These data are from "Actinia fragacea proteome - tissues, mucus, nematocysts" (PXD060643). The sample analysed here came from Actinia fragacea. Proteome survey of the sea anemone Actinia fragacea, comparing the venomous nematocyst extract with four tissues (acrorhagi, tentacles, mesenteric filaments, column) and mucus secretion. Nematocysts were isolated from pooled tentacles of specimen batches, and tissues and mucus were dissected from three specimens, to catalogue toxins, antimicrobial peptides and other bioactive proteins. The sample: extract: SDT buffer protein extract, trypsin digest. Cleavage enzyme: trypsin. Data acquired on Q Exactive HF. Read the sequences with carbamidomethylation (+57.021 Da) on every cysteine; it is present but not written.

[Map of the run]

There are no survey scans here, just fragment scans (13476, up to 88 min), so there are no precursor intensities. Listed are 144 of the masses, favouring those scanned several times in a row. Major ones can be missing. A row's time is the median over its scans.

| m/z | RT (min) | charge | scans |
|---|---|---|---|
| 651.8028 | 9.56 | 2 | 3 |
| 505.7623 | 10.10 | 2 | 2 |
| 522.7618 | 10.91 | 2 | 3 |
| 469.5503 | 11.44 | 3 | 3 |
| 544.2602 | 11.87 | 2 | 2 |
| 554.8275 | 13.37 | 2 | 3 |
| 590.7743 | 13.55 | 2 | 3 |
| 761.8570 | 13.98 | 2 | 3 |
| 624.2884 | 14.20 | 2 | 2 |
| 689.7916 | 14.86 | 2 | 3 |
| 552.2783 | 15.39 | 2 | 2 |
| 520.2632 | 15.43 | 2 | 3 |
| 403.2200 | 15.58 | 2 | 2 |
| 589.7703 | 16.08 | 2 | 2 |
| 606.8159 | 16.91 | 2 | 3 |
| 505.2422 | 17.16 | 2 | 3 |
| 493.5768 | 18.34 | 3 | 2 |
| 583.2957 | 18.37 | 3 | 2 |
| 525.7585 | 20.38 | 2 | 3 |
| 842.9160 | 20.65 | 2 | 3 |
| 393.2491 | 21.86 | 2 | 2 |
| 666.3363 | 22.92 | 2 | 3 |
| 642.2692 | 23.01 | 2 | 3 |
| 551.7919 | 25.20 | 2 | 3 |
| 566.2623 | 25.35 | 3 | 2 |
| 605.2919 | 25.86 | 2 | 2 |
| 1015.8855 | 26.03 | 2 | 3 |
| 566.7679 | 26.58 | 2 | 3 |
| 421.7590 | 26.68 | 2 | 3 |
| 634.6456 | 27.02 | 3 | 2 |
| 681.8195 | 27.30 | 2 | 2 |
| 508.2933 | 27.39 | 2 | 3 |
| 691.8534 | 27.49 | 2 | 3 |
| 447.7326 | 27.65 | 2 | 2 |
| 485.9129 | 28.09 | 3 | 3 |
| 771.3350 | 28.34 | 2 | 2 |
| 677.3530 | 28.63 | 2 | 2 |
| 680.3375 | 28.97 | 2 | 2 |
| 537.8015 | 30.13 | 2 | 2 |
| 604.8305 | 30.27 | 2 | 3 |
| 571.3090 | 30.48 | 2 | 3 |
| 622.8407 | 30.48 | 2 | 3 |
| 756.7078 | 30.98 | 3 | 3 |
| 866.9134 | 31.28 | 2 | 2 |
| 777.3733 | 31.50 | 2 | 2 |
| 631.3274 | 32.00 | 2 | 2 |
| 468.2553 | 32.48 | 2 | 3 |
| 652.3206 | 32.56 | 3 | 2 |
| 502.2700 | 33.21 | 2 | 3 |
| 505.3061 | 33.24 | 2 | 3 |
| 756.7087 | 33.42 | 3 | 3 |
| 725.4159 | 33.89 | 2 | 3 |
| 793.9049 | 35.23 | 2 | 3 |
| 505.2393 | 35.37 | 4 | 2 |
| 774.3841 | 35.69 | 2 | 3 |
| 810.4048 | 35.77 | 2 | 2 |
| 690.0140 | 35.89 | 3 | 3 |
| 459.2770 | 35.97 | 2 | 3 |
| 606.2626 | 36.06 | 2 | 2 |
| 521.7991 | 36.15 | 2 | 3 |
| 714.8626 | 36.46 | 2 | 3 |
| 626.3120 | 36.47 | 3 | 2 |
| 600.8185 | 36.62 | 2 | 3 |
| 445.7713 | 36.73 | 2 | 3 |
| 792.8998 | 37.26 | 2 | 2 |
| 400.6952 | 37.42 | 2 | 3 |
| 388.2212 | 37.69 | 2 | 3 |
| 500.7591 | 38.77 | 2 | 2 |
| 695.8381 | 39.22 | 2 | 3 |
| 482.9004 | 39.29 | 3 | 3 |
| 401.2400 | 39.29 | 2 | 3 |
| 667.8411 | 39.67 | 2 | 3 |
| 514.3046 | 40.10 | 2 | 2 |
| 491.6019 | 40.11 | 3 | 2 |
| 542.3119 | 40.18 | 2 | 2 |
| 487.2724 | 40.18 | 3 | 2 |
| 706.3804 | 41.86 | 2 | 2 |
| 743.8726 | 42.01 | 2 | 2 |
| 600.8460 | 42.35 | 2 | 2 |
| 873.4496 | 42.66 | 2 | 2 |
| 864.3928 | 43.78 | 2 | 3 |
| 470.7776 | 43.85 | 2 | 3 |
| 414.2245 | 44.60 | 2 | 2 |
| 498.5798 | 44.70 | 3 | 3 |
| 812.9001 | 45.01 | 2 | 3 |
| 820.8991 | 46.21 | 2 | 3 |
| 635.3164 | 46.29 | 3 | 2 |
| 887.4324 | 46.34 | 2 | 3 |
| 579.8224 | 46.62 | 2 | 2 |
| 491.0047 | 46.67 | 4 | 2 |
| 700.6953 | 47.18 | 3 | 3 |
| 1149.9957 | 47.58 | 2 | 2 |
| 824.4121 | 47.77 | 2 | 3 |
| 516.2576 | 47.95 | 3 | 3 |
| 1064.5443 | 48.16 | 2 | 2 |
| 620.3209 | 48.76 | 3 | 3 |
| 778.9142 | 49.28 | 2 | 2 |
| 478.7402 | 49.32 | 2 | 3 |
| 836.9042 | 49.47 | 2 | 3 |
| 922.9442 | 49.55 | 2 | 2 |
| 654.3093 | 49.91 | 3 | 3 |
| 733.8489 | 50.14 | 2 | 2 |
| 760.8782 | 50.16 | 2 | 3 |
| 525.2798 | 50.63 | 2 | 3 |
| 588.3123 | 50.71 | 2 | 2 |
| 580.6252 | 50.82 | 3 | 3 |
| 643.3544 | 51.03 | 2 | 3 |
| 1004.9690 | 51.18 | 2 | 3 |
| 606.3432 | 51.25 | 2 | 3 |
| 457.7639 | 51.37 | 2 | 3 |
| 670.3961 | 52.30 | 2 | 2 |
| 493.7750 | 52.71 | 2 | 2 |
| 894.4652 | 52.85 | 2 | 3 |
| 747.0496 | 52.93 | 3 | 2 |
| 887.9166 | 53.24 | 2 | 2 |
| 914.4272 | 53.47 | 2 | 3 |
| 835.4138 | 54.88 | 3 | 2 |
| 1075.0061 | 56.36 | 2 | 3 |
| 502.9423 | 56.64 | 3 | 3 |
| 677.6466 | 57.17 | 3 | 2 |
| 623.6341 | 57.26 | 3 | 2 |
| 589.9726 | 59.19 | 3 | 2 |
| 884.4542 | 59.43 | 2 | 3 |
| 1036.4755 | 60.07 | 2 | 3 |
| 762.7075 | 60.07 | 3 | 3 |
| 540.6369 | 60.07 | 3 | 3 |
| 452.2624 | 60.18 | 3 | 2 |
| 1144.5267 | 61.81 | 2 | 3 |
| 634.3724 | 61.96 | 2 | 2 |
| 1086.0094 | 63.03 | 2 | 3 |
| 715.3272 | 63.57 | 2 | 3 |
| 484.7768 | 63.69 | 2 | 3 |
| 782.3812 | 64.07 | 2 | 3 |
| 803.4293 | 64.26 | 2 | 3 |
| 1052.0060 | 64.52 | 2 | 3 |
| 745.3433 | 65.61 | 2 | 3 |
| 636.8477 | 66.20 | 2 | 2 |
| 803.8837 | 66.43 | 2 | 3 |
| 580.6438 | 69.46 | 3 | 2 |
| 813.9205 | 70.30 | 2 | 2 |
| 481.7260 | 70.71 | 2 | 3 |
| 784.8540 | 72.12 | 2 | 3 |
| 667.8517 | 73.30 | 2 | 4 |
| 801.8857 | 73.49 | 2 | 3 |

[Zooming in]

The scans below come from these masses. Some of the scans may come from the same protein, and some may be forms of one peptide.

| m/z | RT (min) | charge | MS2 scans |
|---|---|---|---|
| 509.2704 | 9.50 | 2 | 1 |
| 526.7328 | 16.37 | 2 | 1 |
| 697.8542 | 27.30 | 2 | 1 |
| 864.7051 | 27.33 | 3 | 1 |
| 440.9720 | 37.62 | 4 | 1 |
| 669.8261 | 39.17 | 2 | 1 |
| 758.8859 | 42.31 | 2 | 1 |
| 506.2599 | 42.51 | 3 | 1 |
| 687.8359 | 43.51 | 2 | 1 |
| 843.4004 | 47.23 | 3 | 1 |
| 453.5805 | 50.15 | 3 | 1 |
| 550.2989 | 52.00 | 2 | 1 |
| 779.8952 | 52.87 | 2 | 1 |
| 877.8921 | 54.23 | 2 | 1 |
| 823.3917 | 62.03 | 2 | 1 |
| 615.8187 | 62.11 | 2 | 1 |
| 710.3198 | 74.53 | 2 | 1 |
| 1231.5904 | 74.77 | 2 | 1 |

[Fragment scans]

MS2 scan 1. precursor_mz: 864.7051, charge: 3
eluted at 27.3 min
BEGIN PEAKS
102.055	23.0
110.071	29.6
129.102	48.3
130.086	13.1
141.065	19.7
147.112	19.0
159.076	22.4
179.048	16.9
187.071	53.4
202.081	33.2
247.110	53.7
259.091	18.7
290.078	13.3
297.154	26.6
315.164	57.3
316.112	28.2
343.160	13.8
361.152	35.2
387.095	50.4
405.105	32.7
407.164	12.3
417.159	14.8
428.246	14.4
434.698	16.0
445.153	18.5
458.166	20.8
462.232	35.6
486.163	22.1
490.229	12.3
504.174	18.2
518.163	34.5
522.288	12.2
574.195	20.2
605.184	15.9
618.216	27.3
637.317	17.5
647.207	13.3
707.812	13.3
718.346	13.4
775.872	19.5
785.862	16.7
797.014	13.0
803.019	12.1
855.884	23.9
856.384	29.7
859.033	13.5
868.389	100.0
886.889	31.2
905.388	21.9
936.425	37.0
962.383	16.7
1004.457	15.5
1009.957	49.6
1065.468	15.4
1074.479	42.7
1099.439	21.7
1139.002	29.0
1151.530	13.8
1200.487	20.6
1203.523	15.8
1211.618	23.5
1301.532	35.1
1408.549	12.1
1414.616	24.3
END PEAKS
Annotation: y1 +K (147.112); y3 +WE (462.232); y7 (868.389); y7++ (434.698); y12 (1414.616); y12++ (707.812); y13++ +R (785.862); y15++ +SD (886.889); y16++ +V (936.425); y17++ +F (1009.957); y18++ +E (1074.479); y19++ +E (1139.002); y20++ +E (1203.523); b2 +AD (187.071); b3 +E (316.112); b4 +E (445.153); b5 +E (574.195); b12 (1408.549); y1-H2O (129.102); y1-NH3 (130.086); y8-NH3++ (490.229); y18-H2O++ (1065.468); a2 (159.076); a4 (417.159); precursor-NH3+++ (859.033); int(EE) (259.091); int(PGHD) (407.164); imm E (102.055); imm H (110.071)
Candidate sequences:
* ADEEEFVSDRDDTSKPGHDWEK, probability 99%
From: Clathrin light chain (LOC116291956, A0A6P8HQW3, Actinia tenebrosa)

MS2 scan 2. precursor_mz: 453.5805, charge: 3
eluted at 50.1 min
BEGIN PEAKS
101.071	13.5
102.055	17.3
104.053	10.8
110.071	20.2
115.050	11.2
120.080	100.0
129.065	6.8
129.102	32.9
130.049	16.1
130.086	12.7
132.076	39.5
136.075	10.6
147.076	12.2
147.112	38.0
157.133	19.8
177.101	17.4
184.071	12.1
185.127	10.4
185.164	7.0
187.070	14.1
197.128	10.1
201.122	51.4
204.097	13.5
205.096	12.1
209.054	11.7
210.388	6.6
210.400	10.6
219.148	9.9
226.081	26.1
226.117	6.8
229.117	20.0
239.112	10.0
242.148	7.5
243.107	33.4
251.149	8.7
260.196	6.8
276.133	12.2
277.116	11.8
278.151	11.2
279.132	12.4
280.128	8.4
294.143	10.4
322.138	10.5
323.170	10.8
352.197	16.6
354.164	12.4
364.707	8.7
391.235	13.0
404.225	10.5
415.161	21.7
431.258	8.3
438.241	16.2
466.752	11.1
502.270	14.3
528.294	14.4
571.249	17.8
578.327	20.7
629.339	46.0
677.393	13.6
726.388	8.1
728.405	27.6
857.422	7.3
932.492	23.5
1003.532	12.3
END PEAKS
Annotation: y1 +K (147.112); y2 +M (278.151); y3 +L (391.235); y4 +H (528.294); y5 +T (629.339); y6 +V (728.405); y6++ (364.707); y7++ +F (438.241); y8 +G (932.492); y8++ (466.752); y9 +A (1003.532); y9++ (502.270); b2 +NQ (243.107); y1-H2O (129.102); y1-NH3 (130.086); b2-NH3 (226.081); int(AG) (129.065); int(IA-CO) (157.133); int(GF-CO) (177.101); int(IA) (185.127); int(VT) (201.122); int(GF) (205.096); int(TH) (239.112); int(QI) (242.148); int(HL) (251.149); int(AGF) (276.133); int(THL) (352.197); imm Q (101.071); imm M (104.053); imm H (110.071); imm F (120.080)
Candidate sequences:
* NQIAGFVTHLMK, probability 99%
From: Small ribosomal subunit protein eS17 (LOC116303643, A0A6P8IRT2, Actinia tenebrosa)

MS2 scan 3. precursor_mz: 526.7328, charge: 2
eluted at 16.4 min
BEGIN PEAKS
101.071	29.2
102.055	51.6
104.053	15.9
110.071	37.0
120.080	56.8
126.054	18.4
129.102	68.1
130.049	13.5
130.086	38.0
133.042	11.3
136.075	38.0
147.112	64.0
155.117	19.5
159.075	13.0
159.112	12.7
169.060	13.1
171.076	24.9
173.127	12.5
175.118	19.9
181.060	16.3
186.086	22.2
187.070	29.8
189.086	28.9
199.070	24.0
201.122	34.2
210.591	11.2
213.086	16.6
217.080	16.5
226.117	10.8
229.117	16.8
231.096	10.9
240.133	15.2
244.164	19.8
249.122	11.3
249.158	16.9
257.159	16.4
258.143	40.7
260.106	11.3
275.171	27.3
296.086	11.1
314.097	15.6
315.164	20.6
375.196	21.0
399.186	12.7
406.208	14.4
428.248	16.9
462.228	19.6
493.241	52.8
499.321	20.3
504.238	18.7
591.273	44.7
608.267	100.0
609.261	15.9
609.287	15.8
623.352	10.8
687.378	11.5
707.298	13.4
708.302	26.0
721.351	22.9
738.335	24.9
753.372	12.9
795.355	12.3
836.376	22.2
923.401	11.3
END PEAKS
Annotation: y1 +K (147.112); y2 +Q (275.171); y3 +M (406.208); y4 +S (493.241); y5 +D (608.267); y6 +L (721.351); y7 +D (836.376); y8 +S (923.401); b2 +ES (217.080); y1-H2O (129.102); y1-NH3 (130.086); y2-H2O (257.159); y2-NH3 (258.143); b2-H2O (199.070); b3-H2O (314.097); a1 (102.055); a2 (189.086); imm Q (101.071); imm M (104.053)
Candidate sequences:
* ESDLDSMQK, probability 99%
From: Tropomyosin-2-like (LOC116295717, A0A6P8I3W1, Actinia tenebrosa)

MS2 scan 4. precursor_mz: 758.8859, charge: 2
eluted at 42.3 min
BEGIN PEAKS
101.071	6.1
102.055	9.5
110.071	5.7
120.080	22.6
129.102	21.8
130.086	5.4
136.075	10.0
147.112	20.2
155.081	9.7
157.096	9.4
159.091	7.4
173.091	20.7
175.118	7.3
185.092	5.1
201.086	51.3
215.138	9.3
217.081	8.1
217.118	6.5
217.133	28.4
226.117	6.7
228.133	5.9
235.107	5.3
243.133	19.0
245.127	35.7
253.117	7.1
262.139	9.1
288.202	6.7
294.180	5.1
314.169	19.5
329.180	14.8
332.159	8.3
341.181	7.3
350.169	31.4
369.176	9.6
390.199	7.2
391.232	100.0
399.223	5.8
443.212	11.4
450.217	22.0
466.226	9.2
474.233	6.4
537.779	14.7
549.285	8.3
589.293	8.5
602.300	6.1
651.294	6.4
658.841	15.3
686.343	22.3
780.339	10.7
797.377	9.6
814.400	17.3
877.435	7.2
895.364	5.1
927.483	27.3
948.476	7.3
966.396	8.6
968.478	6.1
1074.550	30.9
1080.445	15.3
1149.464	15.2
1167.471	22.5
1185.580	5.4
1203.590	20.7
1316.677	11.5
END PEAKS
Annotation: y1 +K (147.112); y2 +D (262.139); y4 +ST (450.217); y5 +V (549.285); y6 +H (686.343); y7 +Q (814.400); y8 +L (927.483); y9 +F (1074.550); y9++ (537.779); y10 +E (1203.590); y10++ (602.300); y11 +L (1316.677); y11++ (658.841); b2 +AE (201.086); b3 +L (314.169); b4 +E (443.212); b8 (968.478); y1-H2O (129.102); y1-NH3 (130.086); y7-NH3 (797.377); y10-H2O (1185.580); a2 (173.091); int(EL-CO) (215.138); int(TD) (217.081); int(EL) (243.133); int(LEF) (390.199); imm Q (101.071); imm E (102.055); imm H (110.071); imm F (120.080)
Candidate sequences:
* AELEFLQHVSTDK, probability 99%
From: Thimet oligopeptidase-like (LOC116297513, A0A6P8HZ08, Actinia tenebrosa)

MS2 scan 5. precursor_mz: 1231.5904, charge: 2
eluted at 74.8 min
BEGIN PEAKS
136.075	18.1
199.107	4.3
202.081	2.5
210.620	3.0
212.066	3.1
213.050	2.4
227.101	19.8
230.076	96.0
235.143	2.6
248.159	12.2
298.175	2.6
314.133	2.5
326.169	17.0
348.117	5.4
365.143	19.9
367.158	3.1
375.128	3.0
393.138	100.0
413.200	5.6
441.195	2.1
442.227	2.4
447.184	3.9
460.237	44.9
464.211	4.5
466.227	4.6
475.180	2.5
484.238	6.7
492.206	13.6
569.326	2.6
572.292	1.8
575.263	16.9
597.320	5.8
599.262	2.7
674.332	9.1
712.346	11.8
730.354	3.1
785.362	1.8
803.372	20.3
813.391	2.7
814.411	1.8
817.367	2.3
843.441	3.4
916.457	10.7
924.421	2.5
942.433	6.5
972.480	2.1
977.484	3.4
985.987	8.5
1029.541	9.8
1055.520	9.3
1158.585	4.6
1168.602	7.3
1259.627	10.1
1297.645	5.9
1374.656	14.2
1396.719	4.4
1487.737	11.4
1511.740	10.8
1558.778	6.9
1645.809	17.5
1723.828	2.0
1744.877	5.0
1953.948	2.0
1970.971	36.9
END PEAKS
Annotation: y2 +TK (248.159); y4 +PD (460.237); y5 +D (575.263); y6 +V (674.332); y7 +E (803.372); y8 +I (916.457); y9 +L (1029.541); y10 +E (1158.585); y11 +T (1259.627); y12 +D (1374.656); y13 +L (1487.737); y14 +A (1558.778); y15 +S (1645.809); y16 +V (1744.877); y18 +PE (1970.971); y18++ (985.987); b2 +DN (230.076); b3 +Y (393.138); b4 +V (492.206); b7 +PEV (817.367); y4-H2O (442.227); y7-H2O (785.362); y18-NH3 (1953.948); y18-NH3++ (977.484); b2-H2O (212.066); b2-NH3 (213.050); b3-H2O (375.128); b4-NH3 (475.180); a2 (202.081); a3 (365.143); a4 (464.211); int(PE-CO) (199.107); int(PE) (227.101); int(PDT) (314.133); int(VPE) (326.169); int(PEVS) (413.200); int(EVDP) (441.195); int(PEVSA) (484.238); int(PEVSAL) (597.320); imm Y (136.075)
Candidate sequences:
* DNYVPEVSALDTELIEVDPDTK, probability 99%
From: Small ribosomal subunit protein eS17 (LOC116303643, A0A6P8IRT2, Actinia tenebrosa)

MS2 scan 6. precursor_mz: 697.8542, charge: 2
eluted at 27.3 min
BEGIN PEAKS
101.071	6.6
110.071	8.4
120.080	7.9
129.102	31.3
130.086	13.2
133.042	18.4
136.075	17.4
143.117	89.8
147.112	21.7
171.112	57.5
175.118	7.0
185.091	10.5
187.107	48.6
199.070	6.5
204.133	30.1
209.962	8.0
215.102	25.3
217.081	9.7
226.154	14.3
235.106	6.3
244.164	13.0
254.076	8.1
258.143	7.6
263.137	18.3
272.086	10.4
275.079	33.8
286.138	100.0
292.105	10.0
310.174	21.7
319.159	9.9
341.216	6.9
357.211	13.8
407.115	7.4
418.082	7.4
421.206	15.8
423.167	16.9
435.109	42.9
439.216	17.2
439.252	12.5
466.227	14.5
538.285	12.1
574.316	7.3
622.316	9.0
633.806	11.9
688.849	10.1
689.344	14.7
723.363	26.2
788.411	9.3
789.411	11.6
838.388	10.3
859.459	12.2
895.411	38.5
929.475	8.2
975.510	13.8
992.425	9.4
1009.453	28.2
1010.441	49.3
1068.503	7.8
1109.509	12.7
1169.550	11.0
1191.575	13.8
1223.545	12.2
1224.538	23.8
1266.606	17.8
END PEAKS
Annotation: nothing assigned
Candidate sequences: no confident match

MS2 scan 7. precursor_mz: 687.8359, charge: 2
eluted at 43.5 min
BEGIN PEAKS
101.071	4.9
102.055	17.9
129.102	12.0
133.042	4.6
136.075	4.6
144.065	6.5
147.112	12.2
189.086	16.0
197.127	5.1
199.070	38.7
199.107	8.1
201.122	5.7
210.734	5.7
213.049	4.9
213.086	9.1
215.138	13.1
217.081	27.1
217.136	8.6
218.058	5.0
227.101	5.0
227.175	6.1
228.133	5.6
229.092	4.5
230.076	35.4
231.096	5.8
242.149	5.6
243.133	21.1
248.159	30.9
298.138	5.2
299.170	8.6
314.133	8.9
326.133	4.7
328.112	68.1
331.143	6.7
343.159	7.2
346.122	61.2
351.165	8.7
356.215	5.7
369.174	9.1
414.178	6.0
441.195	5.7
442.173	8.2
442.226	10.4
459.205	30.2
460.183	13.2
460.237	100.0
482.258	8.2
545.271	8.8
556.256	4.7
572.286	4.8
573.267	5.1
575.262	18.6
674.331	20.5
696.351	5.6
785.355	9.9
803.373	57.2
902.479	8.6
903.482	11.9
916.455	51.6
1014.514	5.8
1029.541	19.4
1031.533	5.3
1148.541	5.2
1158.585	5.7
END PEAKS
Against scan 5, the neutral mass is about 1087.51 Da lighter. The peaks in common include scan 5's y2, y4, y5, y6, y7, y8, y9 and y10.
Annotation: y1 +K (147.112); y2 +T (248.159); y4 +PD (460.237); y5 +D (575.262); y6 +V (674.331); y7 +E (803.373); y8 +I (916.455); y9 +L (1029.541); y10 +E (1158.585); b2 +DT (217.081); b3 +E (346.122); b4 +L (459.205); b5 +I (572.286); y1-H2O (129.102); y4-H2O (442.226); y7-H2O (785.355); b2-H2O (199.070); b3-H2O (328.112); b4-H2O (441.195); a2 (189.086); int(DP) (213.086); int(EL-CO) (215.138); int(LI) (227.175); int(TE) (231.096); int(EL) (243.133); int(PDT) (314.133); int(ELI) (356.215); imm E (102.055)
Candidate sequences:
* DTELIEVDPDTK, probability 99%
From: Small ribosomal subunit protein eS17 (LOC116303643, A0A6P8IRT2, Actinia tenebrosa)

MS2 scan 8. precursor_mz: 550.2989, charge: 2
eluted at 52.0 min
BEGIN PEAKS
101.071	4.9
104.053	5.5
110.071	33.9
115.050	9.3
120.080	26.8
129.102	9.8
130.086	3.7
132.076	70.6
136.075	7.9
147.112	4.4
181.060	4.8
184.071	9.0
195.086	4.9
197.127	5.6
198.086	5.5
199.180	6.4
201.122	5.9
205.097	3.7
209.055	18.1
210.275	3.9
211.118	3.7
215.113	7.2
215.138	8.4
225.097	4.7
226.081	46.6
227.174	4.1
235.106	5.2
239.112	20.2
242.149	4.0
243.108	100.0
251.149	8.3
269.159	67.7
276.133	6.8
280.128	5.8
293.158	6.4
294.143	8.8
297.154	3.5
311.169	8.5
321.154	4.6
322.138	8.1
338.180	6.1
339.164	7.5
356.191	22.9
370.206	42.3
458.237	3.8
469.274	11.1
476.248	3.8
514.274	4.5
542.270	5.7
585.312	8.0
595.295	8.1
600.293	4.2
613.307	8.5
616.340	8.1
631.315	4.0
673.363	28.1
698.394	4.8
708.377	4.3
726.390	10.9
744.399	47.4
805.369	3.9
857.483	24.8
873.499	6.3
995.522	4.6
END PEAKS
Relative to scan 2, the neutral mass is about 259.14 Da lighter. Shared peaks include that scan's b2. Shifted by that mass: that scan's y4 to 269.159 (y2 here), y5 to 370.206 (y3 here), y6 to 469.274 (y4 here), y8 to 673.363 (y6 here), y9 to 744.399 (y7 here).
Annotation: y2 +HL (269.159); y3 +T (370.206); y4 +V (469.274); y5 +F (616.340); y6 +G (673.363); y7 +A (744.399); y8 +I (857.483); b2 +NQ (243.108); b3 +I (356.191); b6 +AGF (631.315); y2-H2O (251.149); y7-H2O (726.390); b2-H2O (225.097); b2-NH3 (226.081); b3-H2O (338.180); b3-NH3 (339.164); b6-H2O (613.307); a2 (215.113); int(VT) (201.122); int(GF) (205.097); int(TH-CO) (211.118); int(TH) (239.112); int(QI) (242.149); int(AGF) (276.133); imm Q (101.071); imm H (110.071); imm F (120.080)
Candidate sequences:
* NQIAGFVTHL, probability 99%
From: Small ribosomal subunit protein eS17 (LOC116303643, A0A6P8IRT2, Actinia tenebrosa)

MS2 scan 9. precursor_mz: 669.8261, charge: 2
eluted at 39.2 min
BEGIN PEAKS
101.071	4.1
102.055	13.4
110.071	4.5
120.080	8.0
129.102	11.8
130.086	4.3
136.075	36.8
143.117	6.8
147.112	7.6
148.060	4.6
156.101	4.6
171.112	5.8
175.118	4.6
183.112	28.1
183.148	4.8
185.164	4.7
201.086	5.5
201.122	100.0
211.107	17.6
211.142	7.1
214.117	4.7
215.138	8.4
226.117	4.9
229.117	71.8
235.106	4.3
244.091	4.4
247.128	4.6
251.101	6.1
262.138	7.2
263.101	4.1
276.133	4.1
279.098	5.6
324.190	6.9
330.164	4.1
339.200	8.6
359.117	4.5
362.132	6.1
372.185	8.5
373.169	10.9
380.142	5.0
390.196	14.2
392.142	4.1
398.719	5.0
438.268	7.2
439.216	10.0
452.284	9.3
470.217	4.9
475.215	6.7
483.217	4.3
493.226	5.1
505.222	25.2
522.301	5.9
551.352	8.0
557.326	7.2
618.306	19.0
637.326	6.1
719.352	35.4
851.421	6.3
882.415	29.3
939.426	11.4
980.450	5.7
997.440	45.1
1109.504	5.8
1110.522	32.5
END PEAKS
Annotation: y1 +K (147.112); y2 +D (262.138); y3 +Q (390.196); y4 +D (505.222); y5 +L (618.306); y6 +T (719.352); y7 +Y (882.415); y8 +D (997.440); y9 +I (1110.522); b2 +EV (229.117); y1-H2O (129.102); y1-NH3 (130.086); y3-H2O (372.185); y3-NH3 (373.169); b2-H2O (211.107); b3-H2O (324.190); b4-H2O (439.216); a1 (102.055); a2 (201.122); int(TL) (215.138); int(DQ) (244.091); int(DY-CO) (251.101); int(DY) (279.098); int(TLD) (330.164); int(DQD) (359.117); int(DYT-H2O) (362.132); int(DYT) (380.142); int(IDYT) (493.226); imm Q (101.071); imm Y (136.075)
Candidate sequences:
* EVIDYTLDQDK, probability 99%
From: Succinate dehydrogenase [ubiquinone] flavoprotein subunit, mitochondrial (LOC116293155, A0A6P8HUS3, Actinia tenebrosa)

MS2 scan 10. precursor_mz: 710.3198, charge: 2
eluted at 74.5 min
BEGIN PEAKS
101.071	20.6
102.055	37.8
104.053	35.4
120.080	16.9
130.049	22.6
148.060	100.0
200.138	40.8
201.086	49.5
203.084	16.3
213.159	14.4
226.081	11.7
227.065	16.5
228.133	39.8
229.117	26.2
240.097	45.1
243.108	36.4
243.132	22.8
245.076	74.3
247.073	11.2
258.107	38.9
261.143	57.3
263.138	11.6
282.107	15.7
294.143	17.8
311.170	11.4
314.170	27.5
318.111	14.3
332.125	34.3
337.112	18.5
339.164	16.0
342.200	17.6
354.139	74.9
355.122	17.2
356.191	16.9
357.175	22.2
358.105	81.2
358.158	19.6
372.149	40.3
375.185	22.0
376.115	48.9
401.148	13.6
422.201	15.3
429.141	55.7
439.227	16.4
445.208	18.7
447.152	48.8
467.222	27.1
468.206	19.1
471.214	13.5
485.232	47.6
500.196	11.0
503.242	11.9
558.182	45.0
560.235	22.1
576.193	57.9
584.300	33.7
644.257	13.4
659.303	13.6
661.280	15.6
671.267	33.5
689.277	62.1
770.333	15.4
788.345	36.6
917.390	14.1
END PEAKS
Annotation: y1 +E (148.060); y2 +L (261.143); y3 +N (375.185); y4 +Q (503.242); b2 +ED (245.076); b3 +M (376.115); b4 +A (447.152); b5 +E (576.193); b6 +L (689.277); b7 +V (788.345); b8 +E (917.390); y1-H2O (130.049); y2-H2O (243.132); y3-H2O (357.175); y3-NH3 (358.158); y4-H2O (485.232); b2-H2O (227.065); b3-H2O (358.105); b4-H2O (429.141); b5-H2O (558.182); b6-H2O (671.267); b7-H2O (770.333); a1 (102.055); a6 (661.280); int(NL-CO) (200.138); int(AE) (201.086); int(MA) (203.084); int(LV) (213.159); int(NL) (228.133); int(VE) (229.117); int(EQ-H2O) (240.097); int(QN) (243.108); int(DM) (247.073); int(EQ) (258.107); int(AEL) (314.170); int(DMA) (318.111); int(MAE) (332.125); int(ELV) (342.200); int(EQN-H2O) (354.139); int(QNL) (356.191); int(EQN) (372.149); int(MAEL) (445.208); int(VEQN) (471.214); imm Q (101.071); imm M (104.053)
Candidate sequences:
* EDMAELVEQNLE, probability 99%
From: Tropomyosin-2-like (LOC116295717, A0A6P8I3W1, Actinia tenebrosa)

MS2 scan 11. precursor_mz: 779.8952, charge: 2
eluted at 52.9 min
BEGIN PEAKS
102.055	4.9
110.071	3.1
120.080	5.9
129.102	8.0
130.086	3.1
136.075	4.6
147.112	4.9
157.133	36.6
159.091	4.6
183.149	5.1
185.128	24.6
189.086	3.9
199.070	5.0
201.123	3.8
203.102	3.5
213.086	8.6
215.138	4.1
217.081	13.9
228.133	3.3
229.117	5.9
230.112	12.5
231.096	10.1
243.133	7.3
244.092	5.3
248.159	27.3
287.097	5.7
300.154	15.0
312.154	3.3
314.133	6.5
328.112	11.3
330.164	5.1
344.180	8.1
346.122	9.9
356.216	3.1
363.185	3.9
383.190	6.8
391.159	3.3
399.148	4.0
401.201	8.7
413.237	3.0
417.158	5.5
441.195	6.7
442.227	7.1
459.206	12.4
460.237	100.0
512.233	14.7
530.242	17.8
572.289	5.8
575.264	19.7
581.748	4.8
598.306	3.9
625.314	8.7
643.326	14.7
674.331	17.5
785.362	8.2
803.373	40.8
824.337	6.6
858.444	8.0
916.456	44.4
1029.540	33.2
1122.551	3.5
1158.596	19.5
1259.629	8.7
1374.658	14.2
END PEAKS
Against scan 7, this peptide measures about 184.12 Da heavier. The peaks in common include that scan's y1, y2, y4, y5, y6, y7, y8 and y9. Moved by the same mass: scan 7's b2 to 401.201 (b4 here), b3 to 530.242 (b5 here), b4 to 643.326 (b6 here).
Annotation: y1 +K (147.112); y2 +T (248.159); y3 +D (363.185); y4 +P (460.237); y5 +D (575.264); y6 +V (674.331); y7 +E (803.373); y8 +I (916.456); y9 +L (1029.540); y11 +TE (1259.629); y12 +D (1374.658); b2 +AL (185.128); b3 +D (300.154); b4 +T (401.201); b5 +E (530.242); b6 +L (643.326); y1-H2O (129.102); y1-NH3 (130.086); y4-H2O (442.227); y7-H2O (785.362); b4-H2O (383.190); b5-H2O (512.233); b6-H2O (625.314); a2 (157.133); int(DT-CO) (189.086); int(DT-H2O) (199.070); int(LD-CO) (201.123); int(TE-CO) (203.102); int(DP) (213.086); int(EL-CO) (215.138); int(DT) (217.081); int(LD) (229.117); int(TE) (231.096); int(EL) (243.133); int(VDP) (312.154); int(PDT) (314.133); int(DPD) (328.112); int(LDT) (330.164); int(TEL) (344.180); int(DTE) (346.122); int(ELI) (356.216); int(EVDP) (441.195); int(LDTE) (459.206); imm E (102.055)
Candidate sequences:
* ALDTELIEVDPDTK, probability 99%
From: Small ribosomal subunit protein eS17 (LOC116303643, A0A6P8IRT2, Actinia tenebrosa)

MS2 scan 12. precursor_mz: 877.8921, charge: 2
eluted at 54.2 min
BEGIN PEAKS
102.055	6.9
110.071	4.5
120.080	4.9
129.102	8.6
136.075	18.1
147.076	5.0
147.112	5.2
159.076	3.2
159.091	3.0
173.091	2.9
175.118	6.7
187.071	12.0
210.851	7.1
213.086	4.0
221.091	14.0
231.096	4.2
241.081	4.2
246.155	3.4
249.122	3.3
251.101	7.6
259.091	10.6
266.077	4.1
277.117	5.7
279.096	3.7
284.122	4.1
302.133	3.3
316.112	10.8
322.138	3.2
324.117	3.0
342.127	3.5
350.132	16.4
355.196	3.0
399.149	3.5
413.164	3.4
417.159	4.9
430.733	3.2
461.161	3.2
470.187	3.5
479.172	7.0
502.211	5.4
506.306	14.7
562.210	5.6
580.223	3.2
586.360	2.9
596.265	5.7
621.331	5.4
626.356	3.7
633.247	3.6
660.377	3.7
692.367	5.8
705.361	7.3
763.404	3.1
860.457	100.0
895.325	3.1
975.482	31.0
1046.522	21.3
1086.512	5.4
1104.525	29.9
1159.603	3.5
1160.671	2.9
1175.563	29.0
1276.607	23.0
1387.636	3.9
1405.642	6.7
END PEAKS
Annotation: y1 +R (175.118); y2 +A (246.155); y4 +FL (506.306); y5 +D (621.331); y6 +A (692.367); y7 +A (763.404); y8 +P (860.457); y8++ (430.733); y9 +D (975.482); y10 +E (1104.525); y11 +A (1175.563); y12 +T (1276.607); y13 +E (1405.642); b2 +YG (221.091); b3 +E (350.132); b4 +E (479.172); b5 +T (580.223); b8 +AED (895.325); y10-H2O (1086.512); y13-H2O (1387.636); b4-H2O (461.161); b5-H2O (562.210); b6-H2O (633.247); a3 (322.138); int(GE-CO) (159.076); int(TA) (173.091); int(GE) (187.071); int(DP) (213.086); int(ET) (231.096); int(EE-H2O) (241.081); int(EE) (259.091); int(DPA) (284.122); int(ETA) (302.133); int(GEE) (316.112); int(EDP-H2O) (324.117); int(EDP) (342.127); int(AEDP) (413.164); int(GEET) (417.159); imm E (102.055); imm F (120.080); imm Y (136.075)
Candidate sequences:
* YGEETAEDPAADFLAR, probability 90%
From: Clathrin light chain (LOC116291956, A0A6P8HQW3, Actinia tenebrosa)

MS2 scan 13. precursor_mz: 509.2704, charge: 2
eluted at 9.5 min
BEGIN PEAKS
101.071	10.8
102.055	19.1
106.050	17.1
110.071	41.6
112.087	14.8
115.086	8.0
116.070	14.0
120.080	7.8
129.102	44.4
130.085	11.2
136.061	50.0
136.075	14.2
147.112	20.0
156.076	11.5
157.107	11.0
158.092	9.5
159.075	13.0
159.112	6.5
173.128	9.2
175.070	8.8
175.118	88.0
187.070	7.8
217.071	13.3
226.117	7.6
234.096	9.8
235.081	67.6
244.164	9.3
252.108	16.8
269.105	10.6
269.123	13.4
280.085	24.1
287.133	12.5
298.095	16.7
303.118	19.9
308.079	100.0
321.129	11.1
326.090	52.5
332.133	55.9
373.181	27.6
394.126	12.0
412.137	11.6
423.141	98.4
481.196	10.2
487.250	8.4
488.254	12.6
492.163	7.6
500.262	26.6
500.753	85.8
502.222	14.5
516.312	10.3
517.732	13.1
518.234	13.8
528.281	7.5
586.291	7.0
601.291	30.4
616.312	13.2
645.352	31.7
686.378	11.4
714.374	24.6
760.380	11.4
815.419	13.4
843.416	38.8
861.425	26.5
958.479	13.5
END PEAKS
Annotation: y1 +R (175.118); y4 +VIE (516.312); y5 +E (645.352); y6 +D (760.380); y7 +T (861.425); b3 +RTD (373.181); b4 +E (502.222); b5 +V (601.291); b6 +I (714.374); b7 +E (843.416); y1-H2O (157.107); y1-NH3 (158.092); y2-NH3 (287.133); a6 (686.378); a7 (815.419); precursor-H2O++ (500.262); precursor-NH3++ (500.753); imm E (102.055); imm R-NH3 (112.087)
Candidate sequences:
* RTDEVIER, probability 99%
From: Thimet oligopeptidase-like (LOC116297513, A0A6P8HZ08, Actinia tenebrosa)

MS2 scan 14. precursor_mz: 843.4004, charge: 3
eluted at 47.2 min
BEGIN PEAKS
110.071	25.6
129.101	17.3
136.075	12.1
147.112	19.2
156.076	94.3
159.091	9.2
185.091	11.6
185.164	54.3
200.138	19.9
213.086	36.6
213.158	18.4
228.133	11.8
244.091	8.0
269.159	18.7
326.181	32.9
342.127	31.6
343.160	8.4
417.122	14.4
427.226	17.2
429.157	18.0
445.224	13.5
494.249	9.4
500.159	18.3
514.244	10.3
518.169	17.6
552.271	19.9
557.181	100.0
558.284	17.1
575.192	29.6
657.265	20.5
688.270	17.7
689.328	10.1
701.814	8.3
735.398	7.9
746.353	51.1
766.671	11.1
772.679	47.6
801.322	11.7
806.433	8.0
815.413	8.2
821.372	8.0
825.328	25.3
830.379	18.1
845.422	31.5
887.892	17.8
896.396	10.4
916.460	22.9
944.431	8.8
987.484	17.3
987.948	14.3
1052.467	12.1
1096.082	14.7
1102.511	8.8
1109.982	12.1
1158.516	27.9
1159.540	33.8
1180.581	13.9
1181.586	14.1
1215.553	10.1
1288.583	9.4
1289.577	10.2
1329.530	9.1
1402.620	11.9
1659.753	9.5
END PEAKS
Annotation: y1 +K (147.112); y5 (552.271); y6 +H (689.328); y7 +G (746.353); y8 +V (845.422); y9 +A (916.460); y10 +A (987.484); y10++ (494.249); y11 +D (1102.511); y12 +G (1159.540); y13 +E (1288.583); y14 +N (1402.620); y14++ (701.814); y17 +GSL (1659.753); y17++ (830.379); y18++ +D (887.892); y19++ +L (944.431); y20++ +S (987.948); y21++ +E (1052.467); y22++ +D (1109.982); y23++ +P (1158.516); y23+++ (772.679); b2 +VI (213.158); y1-H2O (129.101); y17-H2O++ (821.372); a2 (185.164); int(AVG) (228.133); int(GDA) (244.091); int(PDE) (342.127); int(PDES) (429.157); int(PDESLD) (657.265); imm H (110.071); y13 iso1 (1289.577)
Candidate sequences:
* VIPDESLDGSLNEGDAAVGHSGFNK, probability 99%
From: Sorting nexin-30-like (LOC116300180, A0A6P8IBU1, Actinia tenebrosa)

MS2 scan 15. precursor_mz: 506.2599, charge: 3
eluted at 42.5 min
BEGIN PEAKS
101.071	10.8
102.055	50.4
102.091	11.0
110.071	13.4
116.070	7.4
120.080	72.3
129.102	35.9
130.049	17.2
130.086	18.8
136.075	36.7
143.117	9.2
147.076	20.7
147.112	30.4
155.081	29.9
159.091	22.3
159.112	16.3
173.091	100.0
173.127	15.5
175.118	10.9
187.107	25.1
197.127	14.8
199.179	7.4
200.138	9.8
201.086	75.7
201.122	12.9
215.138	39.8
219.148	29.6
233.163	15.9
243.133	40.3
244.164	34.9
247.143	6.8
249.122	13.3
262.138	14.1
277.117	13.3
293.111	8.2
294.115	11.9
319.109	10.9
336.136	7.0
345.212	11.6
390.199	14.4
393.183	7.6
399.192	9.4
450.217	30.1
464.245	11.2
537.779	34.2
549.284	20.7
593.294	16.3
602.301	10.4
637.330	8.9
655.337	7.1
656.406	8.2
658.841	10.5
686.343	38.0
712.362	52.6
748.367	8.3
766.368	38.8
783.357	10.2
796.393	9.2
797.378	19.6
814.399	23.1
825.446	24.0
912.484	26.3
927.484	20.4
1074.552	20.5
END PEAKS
The same neutral mass as scan 4, at another charge and at about the same time. The peaks in common include scan 4's y5, y6, y7, y8, y9, y9++, y10++ and y11++.
Annotation: y1 +K (147.112); y2 +D (262.138); y4 +ST (450.217); y5 +V (549.284); y6 +H (686.343); y7 +Q (814.399); y8 +L (927.484); y8++ (464.245); y9 +F (1074.552); y9++ (537.779); y10++ +E (602.301); y11++ +L (658.841); b2 +AE (201.086); y1-H2O (129.102); y1-NH3 (130.086); y7-H2O (796.393); y7-NH3 (797.378); y7-NH3++ (399.192); y10-H2O++ (593.294); a2 (173.091); int(VS-CO) (159.112); int(VS) (187.107); int(EL-CO) (215.138); int(EL) (243.133); int(EF-CO) (249.122); int(EF) (277.117); int(LEF) (390.199); imm Q (101.071); imm E (102.055); imm H (110.071); imm F (120.080)
Candidate sequences:
* AELEFLQHVSTDK, probability 99%
From: Thimet oligopeptidase-like (LOC116297513, A0A6P8HZ08, Actinia tenebrosa)

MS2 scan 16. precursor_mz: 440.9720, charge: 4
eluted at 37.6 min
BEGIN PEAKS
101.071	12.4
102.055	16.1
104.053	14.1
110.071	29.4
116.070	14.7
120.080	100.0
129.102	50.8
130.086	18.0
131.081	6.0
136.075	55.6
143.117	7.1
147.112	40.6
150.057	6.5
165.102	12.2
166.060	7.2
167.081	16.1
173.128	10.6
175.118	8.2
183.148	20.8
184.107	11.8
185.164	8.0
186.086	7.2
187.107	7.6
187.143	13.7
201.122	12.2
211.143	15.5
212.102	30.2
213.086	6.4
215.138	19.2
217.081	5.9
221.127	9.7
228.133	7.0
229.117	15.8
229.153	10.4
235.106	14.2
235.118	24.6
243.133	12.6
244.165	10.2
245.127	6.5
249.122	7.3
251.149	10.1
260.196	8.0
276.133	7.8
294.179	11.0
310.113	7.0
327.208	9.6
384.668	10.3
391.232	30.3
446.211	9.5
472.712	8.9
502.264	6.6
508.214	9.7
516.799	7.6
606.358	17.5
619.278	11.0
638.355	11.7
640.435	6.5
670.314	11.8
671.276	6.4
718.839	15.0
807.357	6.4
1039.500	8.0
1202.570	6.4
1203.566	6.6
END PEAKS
Annotation: y1 +K (147.112); y2 +F (294.179); y3 +P (391.232); y8 (1039.500); y9 +Y (1202.570); y10++ +H (670.314); y11++ +P (718.839); b2 +IP (211.143); y1-H2O (129.102); y1-NH3 (130.086); y4-H2O (502.264); a2 (183.148); int(PNPH) (446.211); imm E (102.055); imm H (110.071); imm F (120.080); imm Y (136.075); y9 iso1 (1203.566)
Candidate sequences:
* IPNPHYFEDKEPFK, probability 99%
From: Calnexin-like (LOC116292589, A0A6P8HHA9, Actinia tenebrosa)

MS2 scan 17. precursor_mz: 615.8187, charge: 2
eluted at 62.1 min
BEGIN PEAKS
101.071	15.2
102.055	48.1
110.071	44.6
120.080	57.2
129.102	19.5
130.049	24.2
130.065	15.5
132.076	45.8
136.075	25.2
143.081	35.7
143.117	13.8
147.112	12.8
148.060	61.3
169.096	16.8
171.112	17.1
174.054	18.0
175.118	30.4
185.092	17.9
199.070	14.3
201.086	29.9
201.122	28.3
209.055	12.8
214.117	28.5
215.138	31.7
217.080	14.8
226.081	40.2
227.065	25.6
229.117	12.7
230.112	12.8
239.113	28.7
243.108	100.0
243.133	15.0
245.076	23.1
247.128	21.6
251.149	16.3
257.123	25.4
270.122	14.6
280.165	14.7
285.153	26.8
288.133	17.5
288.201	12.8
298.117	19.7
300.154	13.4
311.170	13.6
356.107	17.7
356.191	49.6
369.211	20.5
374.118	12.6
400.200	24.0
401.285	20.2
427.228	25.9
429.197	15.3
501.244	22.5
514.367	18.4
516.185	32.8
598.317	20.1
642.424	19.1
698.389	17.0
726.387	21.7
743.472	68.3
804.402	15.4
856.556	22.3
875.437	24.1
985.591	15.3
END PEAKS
Relative to scan 2, the neutral mass is about 128.10 Da lighter. Recurring here: scan 2's b2. Shifted by that mass: scan 2's y4 to 400.200 (y3 here), y5 to 501.244 (y4 here), y8 to 804.402 (y7 here), y9 to 875.437 (y8 here).
Annotation: y3 +HLM (400.200); y4 +T (501.244); y7 +GFV (804.402); y8 +A (875.437); b2 +NQ (243.108); b3 +I (356.191); b4 +A (427.228); b2-NH3 (226.081); imm Q (101.071); imm H (110.071); imm F (120.080)
Candidate sequences:
* NQIAGFVTHLM, probability 99%
From: Small ribosomal subunit protein eS17 (LOC116303643, A0A6P8IRT2, Actinia tenebrosa)

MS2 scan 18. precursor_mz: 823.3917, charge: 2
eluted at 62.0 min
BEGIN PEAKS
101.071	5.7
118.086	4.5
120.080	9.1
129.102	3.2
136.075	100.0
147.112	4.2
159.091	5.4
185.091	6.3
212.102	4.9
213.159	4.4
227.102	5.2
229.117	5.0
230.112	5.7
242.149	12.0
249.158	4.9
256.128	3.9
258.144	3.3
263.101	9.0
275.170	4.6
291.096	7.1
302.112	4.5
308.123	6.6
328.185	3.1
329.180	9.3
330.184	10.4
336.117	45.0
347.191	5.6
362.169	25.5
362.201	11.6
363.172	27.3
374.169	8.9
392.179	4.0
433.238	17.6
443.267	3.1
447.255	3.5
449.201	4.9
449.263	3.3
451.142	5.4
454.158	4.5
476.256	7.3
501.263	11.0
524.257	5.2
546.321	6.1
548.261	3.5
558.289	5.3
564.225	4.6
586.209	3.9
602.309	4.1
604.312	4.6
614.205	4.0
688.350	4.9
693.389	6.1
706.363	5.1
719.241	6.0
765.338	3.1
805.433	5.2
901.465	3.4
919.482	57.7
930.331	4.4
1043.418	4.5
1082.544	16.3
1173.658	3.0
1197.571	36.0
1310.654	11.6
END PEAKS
Annotation: y1 +K (147.112); y2 +Q (275.170); y3 +S (362.201); y4 +A (433.238); y5 +I (546.321); y6 +F (693.389); y8 +PE (919.482); y9 +Y (1082.544); y10 +D (1197.571); y11 +I (1310.654); b3 +DGY (336.117); b4 +I (449.201); b5 +D (564.225); y1-H2O (129.102); y2-NH3 (258.144); y8-H2O (901.465); a3 (308.123); int(PE) (227.102); int(ID) (229.117); int(PEF) (374.169); int(YID) (392.179); int(PEFIA) (558.289); imm Q (101.071); imm F (120.080); imm Y (136.075)
Candidate sequences:
* DGYIDYPEFIASQK, probability 99%
From: Multiple coagulation factor deficiency protein 2 homolog (LOC116286729, A0A6P8H0E0, Actinia tenebrosa)

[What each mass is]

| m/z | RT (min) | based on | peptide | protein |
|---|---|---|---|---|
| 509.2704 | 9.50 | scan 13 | RTDEVIER | Thimet oligopeptidase-like (A0A6P8HZ08) |
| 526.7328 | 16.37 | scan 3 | ESDLDSMQK | Tropomyosin-2-like (A0A6P8I3W1) |
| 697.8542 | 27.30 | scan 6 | unlabelled | - |
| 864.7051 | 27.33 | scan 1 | ADEEEFVSDRDDTSKPGHDWEK | Clathrin light chain (A0A6P8HQW3) |
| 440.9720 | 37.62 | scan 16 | IPNPHYFEDKEPFK | Calnexin-like (A0A6P8HHA9) |
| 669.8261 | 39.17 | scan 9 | EVIDYTLDQDK | Succinate dehydrogenase [ubiquinone] flavoprotein subunit, mitochondrial (A0A6P8HUS3) |
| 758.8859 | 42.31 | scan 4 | AELEFLQHVSTDK | Thimet oligopeptidase-like (A0A6P8HZ08) |
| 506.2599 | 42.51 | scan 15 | AELEFLQHVSTDK | Thimet oligopeptidase-like (A0A6P8HZ08) |
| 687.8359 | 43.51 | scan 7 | DTELIEVDPDTK | Small ribosomal subunit protein eS17 (A0A6P8IRT2) |
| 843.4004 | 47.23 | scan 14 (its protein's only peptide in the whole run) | VIPDESLDGSLNEGDAAVGHSGFNK | Sorting nexin-30-like (A0A6P8IBU1) (rests on one peptide) |
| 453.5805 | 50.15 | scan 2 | NQIAGFVTHLMK | Small ribosomal subunit protein eS17 (A0A6P8IRT2) |
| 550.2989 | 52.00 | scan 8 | NQIAGFVTHL | Small ribosomal subunit protein eS17 (A0A6P8IRT2) |
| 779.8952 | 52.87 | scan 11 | ALDTELIEVDPDTK | Small ribosomal subunit protein eS17 (A0A6P8IRT2) |
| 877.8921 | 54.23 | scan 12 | YGEETAEDPAADFLAR | Clathrin light chain (A0A6P8HQW3) |
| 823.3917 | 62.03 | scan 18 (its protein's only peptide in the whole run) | DGYIDYPEFIASQK | Multiple coagulation factor deficiency protein 2 homolog (A0A6P8H0E0) (rests on one peptide) |
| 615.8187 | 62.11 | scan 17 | NQIAGFVTHLM | Small ribosomal subunit protein eS17 (A0A6P8IRT2) |
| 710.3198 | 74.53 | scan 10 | EDMAELVEQNLE | Tropomyosin-2-like (A0A6P8I3W1) |
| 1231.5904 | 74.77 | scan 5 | DNYVPEVSALDTELIEVDPDTK | Small ribosomal subunit protein eS17 (A0A6P8IRT2) |

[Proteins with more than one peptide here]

- Scans 1 and 12: 2 peptides of Clathrin light chain (LOC116291956, A0A6P8HQW3, Actinia tenebrosa). These scans cover residues 11-26 and 144-165 of its 201 residues.
- Scans 2, 5, 7, 8, 11 and 17: 6 peptides of Small ribosomal subunit protein eS17 (LOC116303643, A0A6P8IRT2, Actinia tenebrosa). These scans cover residues 48-59 and 82-103 of its 134 residues.
- Scans 3 and 10: 2 peptides of Tropomyosin-2-like (LOC116295717, A0A6P8I3W1, Actinia tenebrosa). These scans cover residues 48-56 and 241-252 of its 252 residues.
- Scans 4, 13 and 15: 2 peptides of Thimet oligopeptidase-like (LOC116297513, A0A6P8HZ08, Actinia tenebrosa). These scans cover residues 23-30 and 67-79 of its 665 residues.